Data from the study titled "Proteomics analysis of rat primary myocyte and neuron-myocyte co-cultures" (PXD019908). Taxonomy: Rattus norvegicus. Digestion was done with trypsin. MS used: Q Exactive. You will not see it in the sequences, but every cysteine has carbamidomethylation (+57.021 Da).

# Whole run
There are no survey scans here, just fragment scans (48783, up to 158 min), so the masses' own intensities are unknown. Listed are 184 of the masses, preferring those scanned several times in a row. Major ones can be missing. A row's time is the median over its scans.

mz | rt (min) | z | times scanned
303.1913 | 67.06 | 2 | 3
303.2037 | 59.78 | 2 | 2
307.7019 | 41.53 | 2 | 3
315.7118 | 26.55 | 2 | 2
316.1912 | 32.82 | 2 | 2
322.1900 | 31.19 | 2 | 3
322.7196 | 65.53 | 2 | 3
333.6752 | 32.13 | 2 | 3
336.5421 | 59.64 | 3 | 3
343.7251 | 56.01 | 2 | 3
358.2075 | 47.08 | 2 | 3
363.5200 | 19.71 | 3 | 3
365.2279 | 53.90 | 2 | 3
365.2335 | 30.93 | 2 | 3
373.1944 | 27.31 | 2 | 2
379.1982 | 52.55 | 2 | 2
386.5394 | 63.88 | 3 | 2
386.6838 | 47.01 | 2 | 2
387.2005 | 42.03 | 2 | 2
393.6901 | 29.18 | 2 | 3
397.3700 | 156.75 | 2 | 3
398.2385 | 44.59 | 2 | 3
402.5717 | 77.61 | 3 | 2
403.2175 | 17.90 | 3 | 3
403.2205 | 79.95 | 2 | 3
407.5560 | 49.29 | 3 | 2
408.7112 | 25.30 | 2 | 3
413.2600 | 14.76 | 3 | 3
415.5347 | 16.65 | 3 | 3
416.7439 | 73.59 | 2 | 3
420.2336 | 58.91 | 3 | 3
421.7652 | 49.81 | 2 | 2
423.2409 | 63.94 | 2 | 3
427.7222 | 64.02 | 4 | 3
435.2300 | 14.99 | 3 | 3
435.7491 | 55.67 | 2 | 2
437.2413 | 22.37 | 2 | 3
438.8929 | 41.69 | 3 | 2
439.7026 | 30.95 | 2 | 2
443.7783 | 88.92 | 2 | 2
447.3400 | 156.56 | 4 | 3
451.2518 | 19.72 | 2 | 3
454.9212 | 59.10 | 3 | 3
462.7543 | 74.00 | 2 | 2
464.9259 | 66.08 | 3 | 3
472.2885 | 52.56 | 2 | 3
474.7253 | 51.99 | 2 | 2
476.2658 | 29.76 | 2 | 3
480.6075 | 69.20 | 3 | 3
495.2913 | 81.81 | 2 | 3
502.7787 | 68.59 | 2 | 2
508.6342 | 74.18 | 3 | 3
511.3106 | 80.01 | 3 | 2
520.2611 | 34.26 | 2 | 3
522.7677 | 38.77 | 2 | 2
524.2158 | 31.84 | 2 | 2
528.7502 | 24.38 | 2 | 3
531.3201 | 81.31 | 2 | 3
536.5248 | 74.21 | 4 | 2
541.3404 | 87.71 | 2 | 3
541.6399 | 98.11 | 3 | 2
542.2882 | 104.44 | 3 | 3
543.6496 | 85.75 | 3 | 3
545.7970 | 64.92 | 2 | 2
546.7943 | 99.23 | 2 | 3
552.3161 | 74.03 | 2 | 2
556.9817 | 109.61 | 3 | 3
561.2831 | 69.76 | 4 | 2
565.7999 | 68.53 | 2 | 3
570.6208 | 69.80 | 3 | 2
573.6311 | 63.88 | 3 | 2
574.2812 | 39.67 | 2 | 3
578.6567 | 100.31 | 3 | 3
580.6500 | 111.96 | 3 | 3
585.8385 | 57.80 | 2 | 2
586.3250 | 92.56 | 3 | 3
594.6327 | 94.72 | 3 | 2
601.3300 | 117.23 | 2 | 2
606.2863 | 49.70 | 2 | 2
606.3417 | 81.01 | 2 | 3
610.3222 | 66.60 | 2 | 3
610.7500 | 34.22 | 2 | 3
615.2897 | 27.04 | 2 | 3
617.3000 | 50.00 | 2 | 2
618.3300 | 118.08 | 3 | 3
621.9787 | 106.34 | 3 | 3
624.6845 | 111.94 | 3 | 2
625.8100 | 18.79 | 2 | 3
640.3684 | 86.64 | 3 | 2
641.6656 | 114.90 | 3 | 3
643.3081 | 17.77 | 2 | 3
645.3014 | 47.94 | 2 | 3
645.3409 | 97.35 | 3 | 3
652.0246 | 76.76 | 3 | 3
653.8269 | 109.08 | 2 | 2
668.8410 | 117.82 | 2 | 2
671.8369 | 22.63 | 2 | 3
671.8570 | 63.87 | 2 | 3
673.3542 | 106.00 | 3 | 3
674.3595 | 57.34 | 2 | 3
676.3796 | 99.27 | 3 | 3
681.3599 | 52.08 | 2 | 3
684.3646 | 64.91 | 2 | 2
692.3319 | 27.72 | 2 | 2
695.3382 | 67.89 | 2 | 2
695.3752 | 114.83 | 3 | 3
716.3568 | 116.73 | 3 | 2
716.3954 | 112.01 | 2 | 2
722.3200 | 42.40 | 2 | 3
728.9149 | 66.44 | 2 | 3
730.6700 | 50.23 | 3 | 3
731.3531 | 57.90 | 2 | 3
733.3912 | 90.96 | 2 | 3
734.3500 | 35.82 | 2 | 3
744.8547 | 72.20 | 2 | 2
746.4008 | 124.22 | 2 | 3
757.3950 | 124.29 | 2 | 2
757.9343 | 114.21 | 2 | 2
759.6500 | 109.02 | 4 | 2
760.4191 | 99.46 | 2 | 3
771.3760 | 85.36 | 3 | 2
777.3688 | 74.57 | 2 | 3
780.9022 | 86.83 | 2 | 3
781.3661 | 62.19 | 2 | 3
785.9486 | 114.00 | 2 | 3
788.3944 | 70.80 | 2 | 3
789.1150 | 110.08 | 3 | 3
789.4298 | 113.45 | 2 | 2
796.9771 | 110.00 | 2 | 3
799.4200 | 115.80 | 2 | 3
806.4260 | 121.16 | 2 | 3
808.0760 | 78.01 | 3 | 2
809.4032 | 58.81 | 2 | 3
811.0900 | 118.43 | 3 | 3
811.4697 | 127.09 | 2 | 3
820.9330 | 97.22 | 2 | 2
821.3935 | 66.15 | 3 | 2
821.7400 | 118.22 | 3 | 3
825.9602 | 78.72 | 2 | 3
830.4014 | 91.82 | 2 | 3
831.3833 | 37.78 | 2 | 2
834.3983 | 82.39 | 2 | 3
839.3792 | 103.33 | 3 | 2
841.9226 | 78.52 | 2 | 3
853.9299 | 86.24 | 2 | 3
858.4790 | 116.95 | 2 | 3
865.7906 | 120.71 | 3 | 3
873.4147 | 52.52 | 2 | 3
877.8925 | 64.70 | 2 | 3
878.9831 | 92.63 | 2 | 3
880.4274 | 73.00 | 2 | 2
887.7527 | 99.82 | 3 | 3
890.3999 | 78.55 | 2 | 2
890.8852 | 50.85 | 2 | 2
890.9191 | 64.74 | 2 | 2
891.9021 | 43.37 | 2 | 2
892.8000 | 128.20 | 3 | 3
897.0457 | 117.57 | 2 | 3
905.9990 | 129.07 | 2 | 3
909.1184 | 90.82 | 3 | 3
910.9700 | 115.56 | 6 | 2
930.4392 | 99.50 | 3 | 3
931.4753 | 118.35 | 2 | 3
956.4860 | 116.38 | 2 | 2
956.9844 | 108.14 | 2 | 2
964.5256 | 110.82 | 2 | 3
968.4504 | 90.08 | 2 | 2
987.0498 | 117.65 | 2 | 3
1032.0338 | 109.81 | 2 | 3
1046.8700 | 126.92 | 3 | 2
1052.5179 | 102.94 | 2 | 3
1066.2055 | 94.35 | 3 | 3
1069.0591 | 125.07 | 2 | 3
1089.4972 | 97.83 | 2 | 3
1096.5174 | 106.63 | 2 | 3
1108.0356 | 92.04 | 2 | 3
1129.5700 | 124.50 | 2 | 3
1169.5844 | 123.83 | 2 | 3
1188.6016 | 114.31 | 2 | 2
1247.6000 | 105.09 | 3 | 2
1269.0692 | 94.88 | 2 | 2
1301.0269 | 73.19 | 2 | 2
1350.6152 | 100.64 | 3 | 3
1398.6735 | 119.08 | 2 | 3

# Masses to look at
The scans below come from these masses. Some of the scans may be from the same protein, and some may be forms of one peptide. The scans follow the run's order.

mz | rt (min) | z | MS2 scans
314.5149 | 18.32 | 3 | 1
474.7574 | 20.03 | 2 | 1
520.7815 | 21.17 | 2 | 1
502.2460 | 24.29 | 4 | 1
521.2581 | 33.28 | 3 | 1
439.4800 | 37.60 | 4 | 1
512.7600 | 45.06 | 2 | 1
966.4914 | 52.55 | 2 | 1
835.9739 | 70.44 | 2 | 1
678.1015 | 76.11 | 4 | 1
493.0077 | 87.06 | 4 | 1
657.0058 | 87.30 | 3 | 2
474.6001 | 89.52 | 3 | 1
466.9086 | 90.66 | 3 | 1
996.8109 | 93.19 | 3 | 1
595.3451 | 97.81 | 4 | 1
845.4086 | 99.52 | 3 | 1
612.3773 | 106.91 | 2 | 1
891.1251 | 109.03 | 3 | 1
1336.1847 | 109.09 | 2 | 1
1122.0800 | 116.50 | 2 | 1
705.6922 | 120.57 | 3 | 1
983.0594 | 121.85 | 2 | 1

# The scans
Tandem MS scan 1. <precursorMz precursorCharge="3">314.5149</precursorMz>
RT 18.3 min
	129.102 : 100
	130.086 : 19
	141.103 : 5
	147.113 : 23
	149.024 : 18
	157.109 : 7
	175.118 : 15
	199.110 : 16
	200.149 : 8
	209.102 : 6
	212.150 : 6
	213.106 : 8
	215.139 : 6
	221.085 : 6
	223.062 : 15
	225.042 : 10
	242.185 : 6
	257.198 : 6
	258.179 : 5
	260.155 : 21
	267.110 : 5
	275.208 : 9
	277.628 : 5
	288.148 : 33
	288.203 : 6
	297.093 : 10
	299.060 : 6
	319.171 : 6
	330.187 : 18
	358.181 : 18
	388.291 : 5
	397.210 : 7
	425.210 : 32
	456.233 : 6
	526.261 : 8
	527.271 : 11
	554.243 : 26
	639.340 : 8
Candidate: RMHEIKK (secure)
Ions assigned:
  147.113 y1
  275.208 y2
  388.291 y3
  288.148 b2
  425.210 b3
  213.106 b3²⁺
  554.243 b4
  277.628 b4²⁺
  129.102 y1-H2O
  130.086 y1-NH3
  257.198 y2-H2O
  258.179 y2-NH3
  260.155 a2
  397.210 a3
Apparently also in the isolation window: RGGSLPAHHQAHGSR (5+), giving y1 175.118, y3 319.171, b4 358.181, y4 456.233, y5 527.271

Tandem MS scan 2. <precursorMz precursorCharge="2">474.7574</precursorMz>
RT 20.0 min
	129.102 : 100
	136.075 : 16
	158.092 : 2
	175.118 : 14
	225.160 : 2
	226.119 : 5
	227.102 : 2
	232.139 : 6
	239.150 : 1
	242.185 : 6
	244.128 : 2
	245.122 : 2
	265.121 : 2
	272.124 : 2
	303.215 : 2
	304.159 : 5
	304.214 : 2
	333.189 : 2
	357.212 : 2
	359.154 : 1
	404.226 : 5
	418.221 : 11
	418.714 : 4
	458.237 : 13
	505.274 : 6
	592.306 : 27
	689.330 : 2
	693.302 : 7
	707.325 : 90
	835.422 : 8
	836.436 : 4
Candidate: IKDSTAASR (secure)
Ions assigned:
  175.118 y1
  333.189 y3
  404.226 y4
  505.274 y5
  592.306 y6
  707.325 y7
  835.422 y8
  418.221 y8²⁺
  242.185 b2
  357.212 b3
  158.092 y1-NH3
  245.122 y2-NH3
  689.330 y7-H2O
  225.160 b2-NH3
  244.128 int(KD)

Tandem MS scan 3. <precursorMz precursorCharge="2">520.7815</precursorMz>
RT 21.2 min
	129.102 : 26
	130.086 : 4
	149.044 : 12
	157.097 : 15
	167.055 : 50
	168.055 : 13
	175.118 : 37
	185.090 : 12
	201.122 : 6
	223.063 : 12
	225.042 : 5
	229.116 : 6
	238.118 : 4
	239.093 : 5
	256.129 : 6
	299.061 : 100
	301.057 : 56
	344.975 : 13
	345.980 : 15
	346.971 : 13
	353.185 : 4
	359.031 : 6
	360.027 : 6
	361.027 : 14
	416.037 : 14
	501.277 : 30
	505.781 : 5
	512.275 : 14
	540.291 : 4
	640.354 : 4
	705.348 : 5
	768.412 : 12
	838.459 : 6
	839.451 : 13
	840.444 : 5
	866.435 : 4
Candidate: SPAQRPGTAR (favoured)
Ions assigned:
  175.118 y1
  501.277 y5
  185.090 b2
  256.129 b3
  540.291 b5
  866.435 b9
  640.354 y6-NH3
  768.412 y7-NH3
  838.459 y8-H2O
  839.451 y8-NH3
  238.118 b3-H2O
  157.097 a2
  512.275 precursor-NH3²⁺

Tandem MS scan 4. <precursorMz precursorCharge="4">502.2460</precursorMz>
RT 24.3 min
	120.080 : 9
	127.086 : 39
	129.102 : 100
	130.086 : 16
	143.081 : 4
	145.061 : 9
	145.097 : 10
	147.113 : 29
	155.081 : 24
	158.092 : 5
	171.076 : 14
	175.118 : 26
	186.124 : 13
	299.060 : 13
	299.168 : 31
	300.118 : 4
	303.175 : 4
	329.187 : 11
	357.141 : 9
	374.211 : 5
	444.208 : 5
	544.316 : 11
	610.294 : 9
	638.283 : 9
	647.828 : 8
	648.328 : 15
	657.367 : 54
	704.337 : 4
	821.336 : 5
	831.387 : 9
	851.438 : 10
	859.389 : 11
Candidate: unassigned

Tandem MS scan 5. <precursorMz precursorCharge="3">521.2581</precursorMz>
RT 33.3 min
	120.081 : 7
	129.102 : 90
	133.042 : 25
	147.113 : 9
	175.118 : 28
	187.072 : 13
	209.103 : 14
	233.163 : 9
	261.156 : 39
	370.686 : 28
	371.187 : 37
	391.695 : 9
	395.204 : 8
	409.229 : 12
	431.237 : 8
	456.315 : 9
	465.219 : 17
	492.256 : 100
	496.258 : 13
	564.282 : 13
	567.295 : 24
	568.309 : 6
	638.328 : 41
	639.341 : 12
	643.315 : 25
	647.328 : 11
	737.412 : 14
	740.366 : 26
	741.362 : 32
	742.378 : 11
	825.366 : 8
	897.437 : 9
Candidate: AHAGQVTCVAASPHR (secure)
Ions assigned:
  175.118 y1
  409.229 y3
  496.258 y4
  567.295 y5
  638.328 y6
  737.412 y7
  897.437 y8
  209.103 b2
  465.219 b5
  564.282 b6
  825.366 b8
  647.328 b7-H2O
  133.042 imm. C(cam)

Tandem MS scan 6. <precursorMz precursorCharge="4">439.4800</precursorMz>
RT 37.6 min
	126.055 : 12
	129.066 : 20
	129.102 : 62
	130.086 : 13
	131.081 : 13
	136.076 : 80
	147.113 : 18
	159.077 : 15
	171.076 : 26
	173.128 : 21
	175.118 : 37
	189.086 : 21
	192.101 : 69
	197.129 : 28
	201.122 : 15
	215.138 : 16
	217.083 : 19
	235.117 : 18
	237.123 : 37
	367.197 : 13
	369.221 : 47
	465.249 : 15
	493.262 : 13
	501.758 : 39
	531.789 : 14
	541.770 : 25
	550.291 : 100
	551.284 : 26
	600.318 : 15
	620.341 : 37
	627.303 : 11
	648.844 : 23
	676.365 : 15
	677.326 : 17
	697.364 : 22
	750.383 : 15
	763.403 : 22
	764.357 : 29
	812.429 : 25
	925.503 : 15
Candidate: YTPPPHHLGKEEPRP (secure)
Ions assigned:
  369.221 y3
  627.303 y5
  812.429 y7
  925.503 y8
  531.789 y9²⁺
  600.318 y10²⁺
  648.844 y11²⁺
  697.364 y12²⁺
  465.249 y12³⁺
  237.123 a2
  136.076 imm. Y

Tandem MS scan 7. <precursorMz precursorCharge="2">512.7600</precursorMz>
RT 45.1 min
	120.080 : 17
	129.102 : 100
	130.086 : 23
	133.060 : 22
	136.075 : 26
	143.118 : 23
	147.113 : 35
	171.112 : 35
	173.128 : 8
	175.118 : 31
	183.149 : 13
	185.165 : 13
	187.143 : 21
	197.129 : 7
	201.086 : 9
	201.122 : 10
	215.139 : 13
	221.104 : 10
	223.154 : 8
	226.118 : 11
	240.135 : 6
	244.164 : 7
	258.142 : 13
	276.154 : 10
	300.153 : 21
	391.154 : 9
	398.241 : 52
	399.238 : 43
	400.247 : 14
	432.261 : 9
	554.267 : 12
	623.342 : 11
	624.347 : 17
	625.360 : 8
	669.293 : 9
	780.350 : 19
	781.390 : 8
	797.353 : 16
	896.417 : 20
Candidate: KVQDFMEK (secure)
Ions assigned:
  147.113 y1
  276.154 y2
  554.267 y4
  669.293 y5
  797.353 y6
  896.417 y7
  129.102 y1-H2O
  130.086 y1-NH3
  258.142 y2-H2O
  120.080 imm. F

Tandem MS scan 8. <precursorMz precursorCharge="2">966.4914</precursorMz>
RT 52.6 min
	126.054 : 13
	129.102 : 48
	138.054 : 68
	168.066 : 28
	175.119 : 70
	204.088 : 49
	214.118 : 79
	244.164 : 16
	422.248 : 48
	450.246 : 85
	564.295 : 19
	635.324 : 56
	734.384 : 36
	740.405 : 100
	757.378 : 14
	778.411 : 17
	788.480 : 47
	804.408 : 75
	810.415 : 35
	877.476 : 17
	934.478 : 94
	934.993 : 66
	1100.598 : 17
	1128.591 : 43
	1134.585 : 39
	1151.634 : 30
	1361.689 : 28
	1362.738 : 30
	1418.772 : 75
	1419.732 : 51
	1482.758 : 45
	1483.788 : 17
Candidate: VNVHGGAVSLGHPIGM[Oxidation]SGAR (probable)
Ions assigned:
  175.119 y1
  804.408 y8
  1482.758 y16
  810.415 y17²⁺
  214.118 b2
  450.246 b4
  564.295 b6
  635.324 b7
  734.384 b8
  1128.591 b12
  740.405 y8-CH4SO
  934.478 y10-CH4SO
  778.411 y17-CH4SO²⁺
  422.248 a4
  1100.598 a12

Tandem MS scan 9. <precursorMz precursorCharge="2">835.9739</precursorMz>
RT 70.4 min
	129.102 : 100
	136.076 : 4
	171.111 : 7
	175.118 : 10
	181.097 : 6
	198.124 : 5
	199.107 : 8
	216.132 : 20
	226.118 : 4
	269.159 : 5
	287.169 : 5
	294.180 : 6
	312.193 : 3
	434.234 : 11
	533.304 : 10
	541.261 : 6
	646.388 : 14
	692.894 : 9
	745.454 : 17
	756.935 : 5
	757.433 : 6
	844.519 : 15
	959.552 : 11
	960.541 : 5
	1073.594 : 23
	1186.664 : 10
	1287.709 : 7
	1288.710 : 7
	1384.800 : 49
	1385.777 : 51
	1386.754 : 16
Candidate: ASKPTLNDVVIVSATR (secure)
Ions assigned:
  175.118 y1
  434.234 y4
  533.304 y5
  646.388 y6
  745.454 y7
  844.519 y8
  959.552 y9
  1073.594 y10
  1186.664 y11
  1287.709 y12
  1384.800 y13
  692.894 y13²⁺
  756.935 y14²⁺
  287.169 b3
  269.159 b3-H2O
  171.111 int(PT-CO)
  181.097 int(PT-H2O)
  198.124 int(SK-H2O)
  199.107 int(PT)
  216.132 int(SK)
  294.180 int(PTL-H2O)
  312.193 int(PTL)
  541.261 int(PTLND)
  757.433 y14²⁺ iso1
  1288.710 y12 iso1

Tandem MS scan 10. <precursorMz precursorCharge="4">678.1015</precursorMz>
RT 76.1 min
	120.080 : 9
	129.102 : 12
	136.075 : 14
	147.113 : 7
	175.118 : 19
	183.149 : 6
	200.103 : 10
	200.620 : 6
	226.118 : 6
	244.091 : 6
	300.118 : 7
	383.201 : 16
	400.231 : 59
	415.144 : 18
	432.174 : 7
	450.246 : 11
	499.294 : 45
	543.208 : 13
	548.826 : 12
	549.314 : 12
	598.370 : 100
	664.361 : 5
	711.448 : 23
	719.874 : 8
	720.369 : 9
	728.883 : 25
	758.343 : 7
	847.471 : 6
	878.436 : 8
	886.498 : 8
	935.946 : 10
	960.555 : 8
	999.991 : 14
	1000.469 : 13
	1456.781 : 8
Candidate: AQLHVQGLLHETEPSDDQIVVPQR (secure)
Ions assigned:
  175.118 y1
  400.231 y3
  200.620 y3²⁺
  499.294 y4
  598.370 y5
  711.448 y6
  200.103 b2
  450.246 b4
  549.314 b5
  847.471 b8
  960.555 b9
  664.361 b12²⁺
  1456.781 b13
  728.883 b13²⁺
  878.436 b16²⁺
  935.946 b17²⁺
  999.991 b18²⁺
  383.201 y3-NH3
  719.874 b13-H2O²⁺
  720.369 b13-NH3²⁺
  226.118 int(PQ)
  244.091 int(DQ)
  300.118 int(PSD)
  415.144 int(PSDD)
  543.208 int(PSDDQ)

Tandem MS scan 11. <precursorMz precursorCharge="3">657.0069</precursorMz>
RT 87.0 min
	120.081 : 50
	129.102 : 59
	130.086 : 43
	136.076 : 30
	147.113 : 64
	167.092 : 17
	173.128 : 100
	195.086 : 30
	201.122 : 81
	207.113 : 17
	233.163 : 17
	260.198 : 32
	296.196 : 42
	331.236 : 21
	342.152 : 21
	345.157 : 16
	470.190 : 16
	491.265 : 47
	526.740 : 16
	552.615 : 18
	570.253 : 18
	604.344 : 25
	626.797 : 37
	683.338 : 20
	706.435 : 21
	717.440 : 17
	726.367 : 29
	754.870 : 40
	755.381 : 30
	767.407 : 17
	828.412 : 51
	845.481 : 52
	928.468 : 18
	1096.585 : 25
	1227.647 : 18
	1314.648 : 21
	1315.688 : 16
Candidate: ISIFGHSMGGHGALICALK (secure)
Ions assigned:
  147.113 y1
  260.198 y2
  331.236 y3
  491.265 y4
  604.344 y5
  717.440 y6
  845.481 y8
  1096.585 y11
  1227.647 y12
  1314.648 y13
  726.367 y14²⁺
  754.870 y15²⁺
  828.412 y16²⁺
  928.468 y18²⁺
  201.122 b2
  626.797 b13²⁺
  683.338 b14²⁺
  129.102 y1-H2O
  130.086 y1-NH3
  296.196 b3-H2O
  173.128 a2
  167.092 int(GH-CO)
  195.086 int(GH)
  345.157 int(ICA)
  120.081 imm. F

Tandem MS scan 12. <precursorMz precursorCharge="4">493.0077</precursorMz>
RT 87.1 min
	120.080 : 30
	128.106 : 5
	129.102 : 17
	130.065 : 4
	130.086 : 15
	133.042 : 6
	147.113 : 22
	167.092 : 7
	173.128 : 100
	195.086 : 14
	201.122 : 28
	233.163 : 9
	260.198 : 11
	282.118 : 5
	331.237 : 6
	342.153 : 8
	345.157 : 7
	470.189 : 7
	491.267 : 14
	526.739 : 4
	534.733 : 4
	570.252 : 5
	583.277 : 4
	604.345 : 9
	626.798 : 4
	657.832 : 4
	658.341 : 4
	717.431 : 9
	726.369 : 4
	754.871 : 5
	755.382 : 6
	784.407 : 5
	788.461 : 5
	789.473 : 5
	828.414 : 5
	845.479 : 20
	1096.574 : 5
Same neutral mass as scan 11, at another charge and at about the same time. Recurring here: scan 11's y4, y5, y6, y8, y11, y14²⁺, y15²⁺ and y16²⁺.
Candidate: ISIFGHSMGGHGALICALK (secure)
Ions assigned:
  147.113 y1
  260.198 y2
  331.237 y3
  491.267 y4
  604.345 y5
  717.431 y6
  788.461 y7
  845.479 y8
  1096.574 y11
  657.832 y13²⁺
  726.369 y14²⁺
  754.871 y15²⁺
  828.414 y16²⁺
  201.122 b2
  626.798 b13²⁺
  129.102 y1-H2O
  130.086 y1-NH3
  173.128 a2
  167.092 int(GH-CO)
  195.086 int(GH)
  282.118 int(GHS)
  342.153 int(FGH)
  345.157 int(ICA)
  120.080 imm. F
  133.042 imm. C(cam)

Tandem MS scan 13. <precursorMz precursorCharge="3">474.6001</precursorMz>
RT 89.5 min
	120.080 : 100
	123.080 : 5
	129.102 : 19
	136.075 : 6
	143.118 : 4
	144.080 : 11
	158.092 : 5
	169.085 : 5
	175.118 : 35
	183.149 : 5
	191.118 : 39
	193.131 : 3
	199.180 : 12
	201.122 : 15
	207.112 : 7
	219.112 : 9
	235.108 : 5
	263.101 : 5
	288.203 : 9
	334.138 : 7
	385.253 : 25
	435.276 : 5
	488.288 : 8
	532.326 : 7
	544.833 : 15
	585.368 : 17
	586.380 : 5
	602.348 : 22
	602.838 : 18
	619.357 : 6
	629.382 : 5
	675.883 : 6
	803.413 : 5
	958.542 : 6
Candidate: AFDLSFRPTVLR (secure)
Ions assigned:
  175.118 y1
  288.203 y2
  585.368 y5
  488.288 y8²⁺
  544.833 y9²⁺
  602.348 y10²⁺
  675.883 y11²⁺
  219.112 b2
  334.138 b3
  158.092 y1-NH3
  958.542 y8-NH3
  191.118 a2
  201.122 int(LS)
  207.112 int(SF-CO)
  235.108 int(SF)
  263.101 int(FD)
  120.080 imm. F

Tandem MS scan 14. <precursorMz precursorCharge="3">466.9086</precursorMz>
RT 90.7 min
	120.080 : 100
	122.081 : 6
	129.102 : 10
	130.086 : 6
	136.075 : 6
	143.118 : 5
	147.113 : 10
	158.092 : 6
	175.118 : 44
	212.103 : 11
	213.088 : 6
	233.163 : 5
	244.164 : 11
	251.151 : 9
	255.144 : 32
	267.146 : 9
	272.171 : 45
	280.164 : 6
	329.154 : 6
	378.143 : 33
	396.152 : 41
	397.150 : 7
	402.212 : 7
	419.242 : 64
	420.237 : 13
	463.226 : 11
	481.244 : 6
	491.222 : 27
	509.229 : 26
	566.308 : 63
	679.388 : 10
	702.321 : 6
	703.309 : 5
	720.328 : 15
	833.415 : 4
Candidate: EEHLPNLFFPR (secure)
Ions assigned:
  175.118 y1
  272.171 y2
  419.242 y3
  566.308 y4
  679.388 y5
  396.152 b3
  509.229 b4
  720.328 b6
  833.415 b7
  158.092 y1-NH3
  255.144 y2-NH3
  402.212 y3-NH3
  378.143 b3-H2O
  491.222 b4-H2O
  702.321 b6-H2O
  703.309 b6-NH3
  212.103 int(PN)
  251.151 int(HL)
  120.080 imm. F

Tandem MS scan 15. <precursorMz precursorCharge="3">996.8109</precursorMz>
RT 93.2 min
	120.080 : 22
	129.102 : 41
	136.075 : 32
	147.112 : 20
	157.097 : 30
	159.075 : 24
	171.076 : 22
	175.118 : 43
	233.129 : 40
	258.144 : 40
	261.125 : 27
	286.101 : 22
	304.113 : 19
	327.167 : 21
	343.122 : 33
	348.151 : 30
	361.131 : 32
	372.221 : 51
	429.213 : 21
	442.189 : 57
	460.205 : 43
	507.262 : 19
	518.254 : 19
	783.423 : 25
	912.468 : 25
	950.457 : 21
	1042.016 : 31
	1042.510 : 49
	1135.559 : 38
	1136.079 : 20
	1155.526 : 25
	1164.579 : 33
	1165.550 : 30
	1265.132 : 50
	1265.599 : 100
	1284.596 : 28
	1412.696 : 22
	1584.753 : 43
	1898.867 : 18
Candidate: VGTSDPYSVALSNIGDKENEEYLNFAR (secure)
Ions assigned:
  175.118 y1
  507.262 y4
  783.423 y6
  912.468 y7
  1155.526 y9
  1284.596 y10
  1412.696 y11
  1584.753 y13
  1898.867 y16
  1042.016 y18²⁺
  1265.132 y22²⁺
  157.097 b2
  258.144 b3
  460.205 b5
  327.167 b4-H2O
  442.189 b5-H2O
  129.102 a2
  159.075 int(GT)
  233.129 int(PY-CO)
  261.125 int(PY)
  304.113 int(TSD)
  120.080 imm. F
  136.075 imm. Y
  1042.510 y18²⁺ iso1

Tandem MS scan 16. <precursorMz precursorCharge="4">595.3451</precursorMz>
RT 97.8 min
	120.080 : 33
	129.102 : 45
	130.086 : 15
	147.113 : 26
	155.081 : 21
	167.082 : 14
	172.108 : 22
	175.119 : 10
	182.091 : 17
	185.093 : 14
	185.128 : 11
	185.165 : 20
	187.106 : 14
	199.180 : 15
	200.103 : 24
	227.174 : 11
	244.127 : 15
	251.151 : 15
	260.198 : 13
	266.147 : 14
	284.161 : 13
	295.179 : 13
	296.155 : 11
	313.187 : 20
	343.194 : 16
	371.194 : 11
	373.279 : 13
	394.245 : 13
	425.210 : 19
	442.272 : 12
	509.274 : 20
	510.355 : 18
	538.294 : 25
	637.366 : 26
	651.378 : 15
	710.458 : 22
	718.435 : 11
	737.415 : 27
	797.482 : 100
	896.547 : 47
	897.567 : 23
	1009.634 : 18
Candidate: QAIVDKVPSVSSSALVSSLHLLK (probable)
Ions assigned:
  147.113 y1
  260.198 y2
  373.279 y3
  710.458 y6
  797.482 y7
  896.547 y8
  1009.634 y9
  200.103 b2
  313.187 b3
  129.102 y1-H2O
  130.086 y1-NH3
  182.091 b2-H2O
  295.179 b3-H2O
  296.155 b3-NH3
  394.245 b4-H2O
  509.274 b5-H2O
  637.366 b6-H2O
  737.415 b7-NH3
  172.108 a2
  167.082 int(PS-H2O)
  185.093 int(PS)
  185.128 int(AI)
  187.106 int(SV)
  199.180 int(LL-CO)
  227.174 int(LL)
  244.127 int(DK)
  251.151 int(LH)
  266.147 int(VPS-H2O)
  284.161 int(VPS)
  371.194 int(PSVS)

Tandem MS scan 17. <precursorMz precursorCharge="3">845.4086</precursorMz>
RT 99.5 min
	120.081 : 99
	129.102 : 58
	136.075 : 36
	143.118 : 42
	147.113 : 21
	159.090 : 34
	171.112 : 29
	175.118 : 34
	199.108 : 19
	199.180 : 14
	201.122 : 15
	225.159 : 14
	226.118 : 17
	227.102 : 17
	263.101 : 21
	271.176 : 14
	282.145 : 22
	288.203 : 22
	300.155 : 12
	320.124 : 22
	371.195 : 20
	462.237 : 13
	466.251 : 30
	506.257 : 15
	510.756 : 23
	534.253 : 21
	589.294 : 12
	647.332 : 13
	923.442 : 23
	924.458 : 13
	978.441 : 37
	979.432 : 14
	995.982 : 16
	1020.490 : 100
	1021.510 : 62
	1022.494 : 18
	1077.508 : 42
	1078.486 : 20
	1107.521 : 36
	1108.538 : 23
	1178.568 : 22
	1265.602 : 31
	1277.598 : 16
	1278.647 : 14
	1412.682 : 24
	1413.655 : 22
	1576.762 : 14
Candidate: GLFDGVPTTAYFSASPPSLCPHGR (probable)
Ions assigned:
  175.118 y1
  466.251 y4
  923.442 y8
  462.237 y8²⁺
  1020.490 y9
  510.756 y9²⁺
  1107.521 y10
  1178.568 y11
  1265.602 y12
  1412.682 y13
  171.112 b2
  589.294 b6
  143.118 a2
  199.108 int(PT)
  201.122 int(SL)
  263.101 int(FD)
  282.145 int(SPP)
  300.155 int(PTT)
  320.124 int(FDG)
  534.253 int(PTTAY)
  120.081 imm. F
  136.075 imm. Y

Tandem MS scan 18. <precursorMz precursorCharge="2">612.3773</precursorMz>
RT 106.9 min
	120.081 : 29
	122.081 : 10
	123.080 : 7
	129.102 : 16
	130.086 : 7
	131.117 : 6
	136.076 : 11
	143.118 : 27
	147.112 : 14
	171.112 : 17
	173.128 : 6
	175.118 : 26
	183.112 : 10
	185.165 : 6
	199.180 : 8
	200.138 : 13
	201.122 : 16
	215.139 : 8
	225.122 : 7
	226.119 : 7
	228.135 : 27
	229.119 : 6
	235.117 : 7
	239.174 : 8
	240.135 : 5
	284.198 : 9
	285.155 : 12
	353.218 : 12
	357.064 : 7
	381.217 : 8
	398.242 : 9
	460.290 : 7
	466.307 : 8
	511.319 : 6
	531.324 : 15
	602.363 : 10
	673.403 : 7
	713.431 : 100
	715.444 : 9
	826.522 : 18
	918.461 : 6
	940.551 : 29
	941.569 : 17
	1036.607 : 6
Candidate: GLLNLPQSLLR (secure)
Ions assigned:
  175.118 y1
  713.431 y6
  826.522 y7
  940.551 y8
  171.112 b2
  284.198 b3
  398.242 b4
  511.319 b5
  1036.607 y9-NH3
  381.217 b4-NH3
  143.118 a2
  173.128 int(SL-CO)
  183.112 int(SL-H2O)
  200.138 int(LN-CO)
  201.122 int(SL)
  226.119 int(PQ)
  228.135 int(LN)

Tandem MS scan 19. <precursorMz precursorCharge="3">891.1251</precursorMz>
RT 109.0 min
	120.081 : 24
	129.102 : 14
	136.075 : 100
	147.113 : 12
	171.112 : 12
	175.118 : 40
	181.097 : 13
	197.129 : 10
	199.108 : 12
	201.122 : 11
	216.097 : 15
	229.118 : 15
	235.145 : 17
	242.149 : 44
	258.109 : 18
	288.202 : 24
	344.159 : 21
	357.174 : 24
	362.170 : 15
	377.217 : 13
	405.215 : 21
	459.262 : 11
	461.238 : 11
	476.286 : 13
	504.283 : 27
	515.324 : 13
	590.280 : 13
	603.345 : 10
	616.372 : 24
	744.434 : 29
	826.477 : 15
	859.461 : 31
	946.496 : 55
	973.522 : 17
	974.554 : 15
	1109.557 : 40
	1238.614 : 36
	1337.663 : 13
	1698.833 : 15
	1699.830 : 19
Candidate: GALYVVEQIPTYVEYSDQTNILR (secure)
Ions assigned:
  175.118 y1
  288.202 y2
  515.324 y4
  616.372 y5
  744.434 y6
  859.461 y7
  946.496 y8
  1109.557 y9
  1238.614 y10
  1337.663 y11
  1698.833 y14
  242.149 b3
  405.215 b4
  504.283 b5
  603.345 b6
  973.522 b9
  377.217 a4
  476.286 a5
  171.112 int(PT-CO)
  181.097 int(PT-H2O)
  199.108 int(PT)
  201.122 int(VE-CO)
  216.097 int(TN)
  229.118 int(VE)
  258.109 int(EQ)
  344.159 int(PTY-H2O)
  357.174 int(VEQ)
  362.170 int(PTY)
  461.238 int(PTYV)
  590.280 int(PTYVE)
  136.075 imm. Y
  1699.830 y14 iso1

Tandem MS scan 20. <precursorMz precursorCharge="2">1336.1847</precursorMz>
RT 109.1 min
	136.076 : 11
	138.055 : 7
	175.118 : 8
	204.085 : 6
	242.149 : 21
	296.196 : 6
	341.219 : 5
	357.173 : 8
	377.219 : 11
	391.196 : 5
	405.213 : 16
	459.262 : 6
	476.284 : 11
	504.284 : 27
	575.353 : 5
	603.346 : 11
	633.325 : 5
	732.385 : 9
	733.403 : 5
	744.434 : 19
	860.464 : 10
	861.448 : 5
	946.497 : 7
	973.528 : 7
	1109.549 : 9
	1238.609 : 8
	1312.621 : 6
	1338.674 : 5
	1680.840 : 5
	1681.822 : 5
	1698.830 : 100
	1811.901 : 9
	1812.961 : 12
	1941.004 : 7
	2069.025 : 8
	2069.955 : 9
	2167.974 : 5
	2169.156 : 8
The same neutral mass as scan 19, in a different charge state and at about the same time. The peaks in common include that scan's b6, b9, y1, y6, y8, y9, y10 and y14.
Candidate: GALYVVEQIPTYVEYSDQTNILR (secure)
Ions assigned:
  175.118 y1
  744.434 y6
  946.497 y8
  1109.549 y9
  1238.609 y10
  1698.830 y14
  1811.901 y15
  2069.025 y17
  242.149 b3
  405.213 b4
  504.284 b5
  603.346 b6
  732.385 b7
  860.464 b8
  973.528 b9
  1680.840 y14-H2O
  1681.822 y14-NH3
  377.219 a4
  476.284 a5
  575.353 a6
  341.219 int(NIL)
  357.173 int(VEQ)
  136.076 imm. Y

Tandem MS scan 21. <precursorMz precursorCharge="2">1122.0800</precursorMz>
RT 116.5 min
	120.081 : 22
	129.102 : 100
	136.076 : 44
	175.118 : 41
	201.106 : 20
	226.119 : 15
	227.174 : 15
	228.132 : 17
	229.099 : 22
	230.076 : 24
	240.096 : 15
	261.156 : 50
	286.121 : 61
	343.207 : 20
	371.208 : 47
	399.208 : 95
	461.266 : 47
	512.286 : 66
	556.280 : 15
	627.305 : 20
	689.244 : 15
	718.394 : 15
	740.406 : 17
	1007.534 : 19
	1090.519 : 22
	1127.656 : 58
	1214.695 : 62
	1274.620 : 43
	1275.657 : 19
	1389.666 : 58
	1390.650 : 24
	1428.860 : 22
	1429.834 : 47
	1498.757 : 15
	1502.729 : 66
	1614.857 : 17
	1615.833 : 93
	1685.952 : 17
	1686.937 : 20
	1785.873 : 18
Candidate: KTPMGIILDALEQQEDSINK (probable)
Ions assigned:
  261.156 y2
  461.266 y4
  1090.519 y9
  1274.620 y11
  1389.666 y12
  1502.729 y13
  1615.833 y14
  129.102 y1-H2O
  512.286 b10-NH3²⁺
  286.121 int(PMG)
  399.208 int(PMGI)

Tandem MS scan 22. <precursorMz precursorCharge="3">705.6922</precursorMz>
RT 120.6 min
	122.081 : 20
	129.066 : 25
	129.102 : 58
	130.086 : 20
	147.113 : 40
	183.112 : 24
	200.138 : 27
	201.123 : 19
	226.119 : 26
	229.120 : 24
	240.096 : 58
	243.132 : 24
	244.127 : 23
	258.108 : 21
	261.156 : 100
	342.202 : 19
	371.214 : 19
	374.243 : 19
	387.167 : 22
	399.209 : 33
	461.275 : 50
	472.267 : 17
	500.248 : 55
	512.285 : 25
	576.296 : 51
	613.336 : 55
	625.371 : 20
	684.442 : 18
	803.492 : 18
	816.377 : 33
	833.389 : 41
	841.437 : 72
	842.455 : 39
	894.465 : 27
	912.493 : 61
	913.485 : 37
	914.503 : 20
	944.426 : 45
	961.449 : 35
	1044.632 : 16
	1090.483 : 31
Candidate: TPMGIILDALEQQEDSINK (secure)
Ions assigned:
  147.113 y1
  261.156 y2
  374.243 y3
  461.275 y4
  576.296 y5
  833.389 y7
  961.449 y8
  1090.483 y9
  387.167 b4
  500.248 b5
  613.336 b6
  841.437 b8
  912.493 b9
  129.102 y1-H2O
  130.086 y1-NH3
  244.127 y2-NH3
  816.377 y7-NH3
  944.426 y8-NH3
  894.465 b9-H2O
  183.112 int(SI-H2O)
  201.123 int(SI)
  240.096 int(EQ-H2O)
  243.132 int(LE)
  258.108 int(EQ)
  342.202 int(ILD)
  512.285 int(PMGII)
  625.371 int(PMGIIL)

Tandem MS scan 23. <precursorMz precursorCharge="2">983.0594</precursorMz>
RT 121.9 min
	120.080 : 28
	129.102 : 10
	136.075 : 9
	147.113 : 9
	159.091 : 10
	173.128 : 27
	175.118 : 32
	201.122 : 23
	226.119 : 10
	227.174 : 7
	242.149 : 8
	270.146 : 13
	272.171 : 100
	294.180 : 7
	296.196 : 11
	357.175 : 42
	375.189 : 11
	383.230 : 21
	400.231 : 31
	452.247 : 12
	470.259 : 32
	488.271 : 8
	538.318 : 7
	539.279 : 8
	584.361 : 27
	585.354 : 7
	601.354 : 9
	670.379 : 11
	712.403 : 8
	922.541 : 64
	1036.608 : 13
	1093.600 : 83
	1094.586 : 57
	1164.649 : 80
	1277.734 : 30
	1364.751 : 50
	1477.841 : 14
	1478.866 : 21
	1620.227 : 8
Candidate: SSLSLLSLAGNPLQALQPR (secure)
Ions assigned:
  175.118 y1
  272.171 y2
  400.231 y3
  584.361 y5
  712.403 y6
  922.541 y8
  1036.608 y9
  1093.600 y10
  1164.649 y11
  1277.734 y12
  1364.751 y13
  1477.841 y14
  375.189 b4
  488.271 b5
  601.354 b6
  270.146 b3-H2O
  357.175 b4-H2O
  470.259 b5-H2O
  670.379 b7-H2O
  173.128 int(SL-CO)
  201.122 int(SL)
  226.119 int(QP)
  227.174 int(LL)
  242.149 int(LQ)

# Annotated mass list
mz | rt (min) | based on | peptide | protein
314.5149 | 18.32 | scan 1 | RMHEIKK | NADH dehydrogenase [ubiquinone] iron-sulfur protein 5 (A6IS32)
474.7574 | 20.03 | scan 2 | IKDSTAASR | Picalm
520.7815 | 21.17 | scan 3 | SPAQRPGTAR (uncertain) | Growth hormone-regulated TBC protein 1 (Q6TXE7), if the peptide is right
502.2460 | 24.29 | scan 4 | unknown | -
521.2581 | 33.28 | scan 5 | AHAGQVTCVAASPHR | Wdr77
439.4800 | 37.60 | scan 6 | YTPPPHHLGKEEPRP | NADH dehydrogenase [ubiquinone] iron-sulfur protein 5 (A6IS32)
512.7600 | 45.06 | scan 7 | KVQDFMEK | Plbd1
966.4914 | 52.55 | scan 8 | VNVHGGAVSLGHPIGM[Oxidation]SGAR | Acat1
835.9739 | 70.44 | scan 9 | ASKPTLNDVVIVSATR | Acat1
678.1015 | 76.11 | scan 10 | AQLHVQGLLHETEPSDDQIVVPQR | Spns1
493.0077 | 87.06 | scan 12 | ISIFGHSMGGHGALICALK | Esd
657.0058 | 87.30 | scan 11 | ISIFGHSMGGHGALICALK | Esd
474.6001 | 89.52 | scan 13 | AFDLSFRPTVLR | Growth hormone-regulated TBC protein 1 (Q6TXE7)
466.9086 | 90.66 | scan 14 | EEHLPNLFFPR | Olfml1
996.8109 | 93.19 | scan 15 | VGTSDPYSVALSNIGDKENEEYLNFAR | Cybb
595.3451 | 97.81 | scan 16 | QAIVDKVPSVSSSALVSSLHLLK | Copg1
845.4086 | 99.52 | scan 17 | GLFDGVPTTAYFSASPPSLCPHGR | Pld4
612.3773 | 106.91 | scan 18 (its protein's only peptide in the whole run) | GLLNLPQSLLR | Microtubule associated monoxygenase, calponin and LIM domain containing 2 (Predicted), isoform CRA_b (A6I863) (rests on one peptide)
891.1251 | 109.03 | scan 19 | GALYVVEQIPTYVEYSDQTNILR | Plbd1
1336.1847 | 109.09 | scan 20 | GALYVVEQIPTYVEYSDQTNILR | Plbd1
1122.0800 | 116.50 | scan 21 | KTPMGIILDALEQQEDSINK | Arl6ip5
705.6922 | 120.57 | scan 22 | TPMGIILDALEQQEDSINK | Arl6ip5
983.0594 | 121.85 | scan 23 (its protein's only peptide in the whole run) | SSLSLLSLAGNPLQALQPR | Lrrn4 (rests on one peptide)

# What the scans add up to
- Scans 1 and 6: 2 peptides of NADH dehydrogenase [ubiquinone] iron-sulfur protein 5 (rCG_31129, A6IS32). These scans cover residues 115-121 and 132-146 of its 146 residues.
- Scans 7, 19 and 20: 2 peptides of Phospholipase B-like 1 (Plbd1, Q5U2V4). These scans cover residues 135-142 and 373-395 of its 550 residues.
- Scans 8 and 9: 2 peptides of Acetyl-CoA acetyltransferase, mitochondrial (Acat1, P17764). These scans cover residues 31-46 and 371-390 of its 424 residues.
- Scans 21 and 22: 2 peptides of PRA1 family protein 3 (Arl6ip5, Q9ES40). These scans cover residues 159-178 of its 188 residues.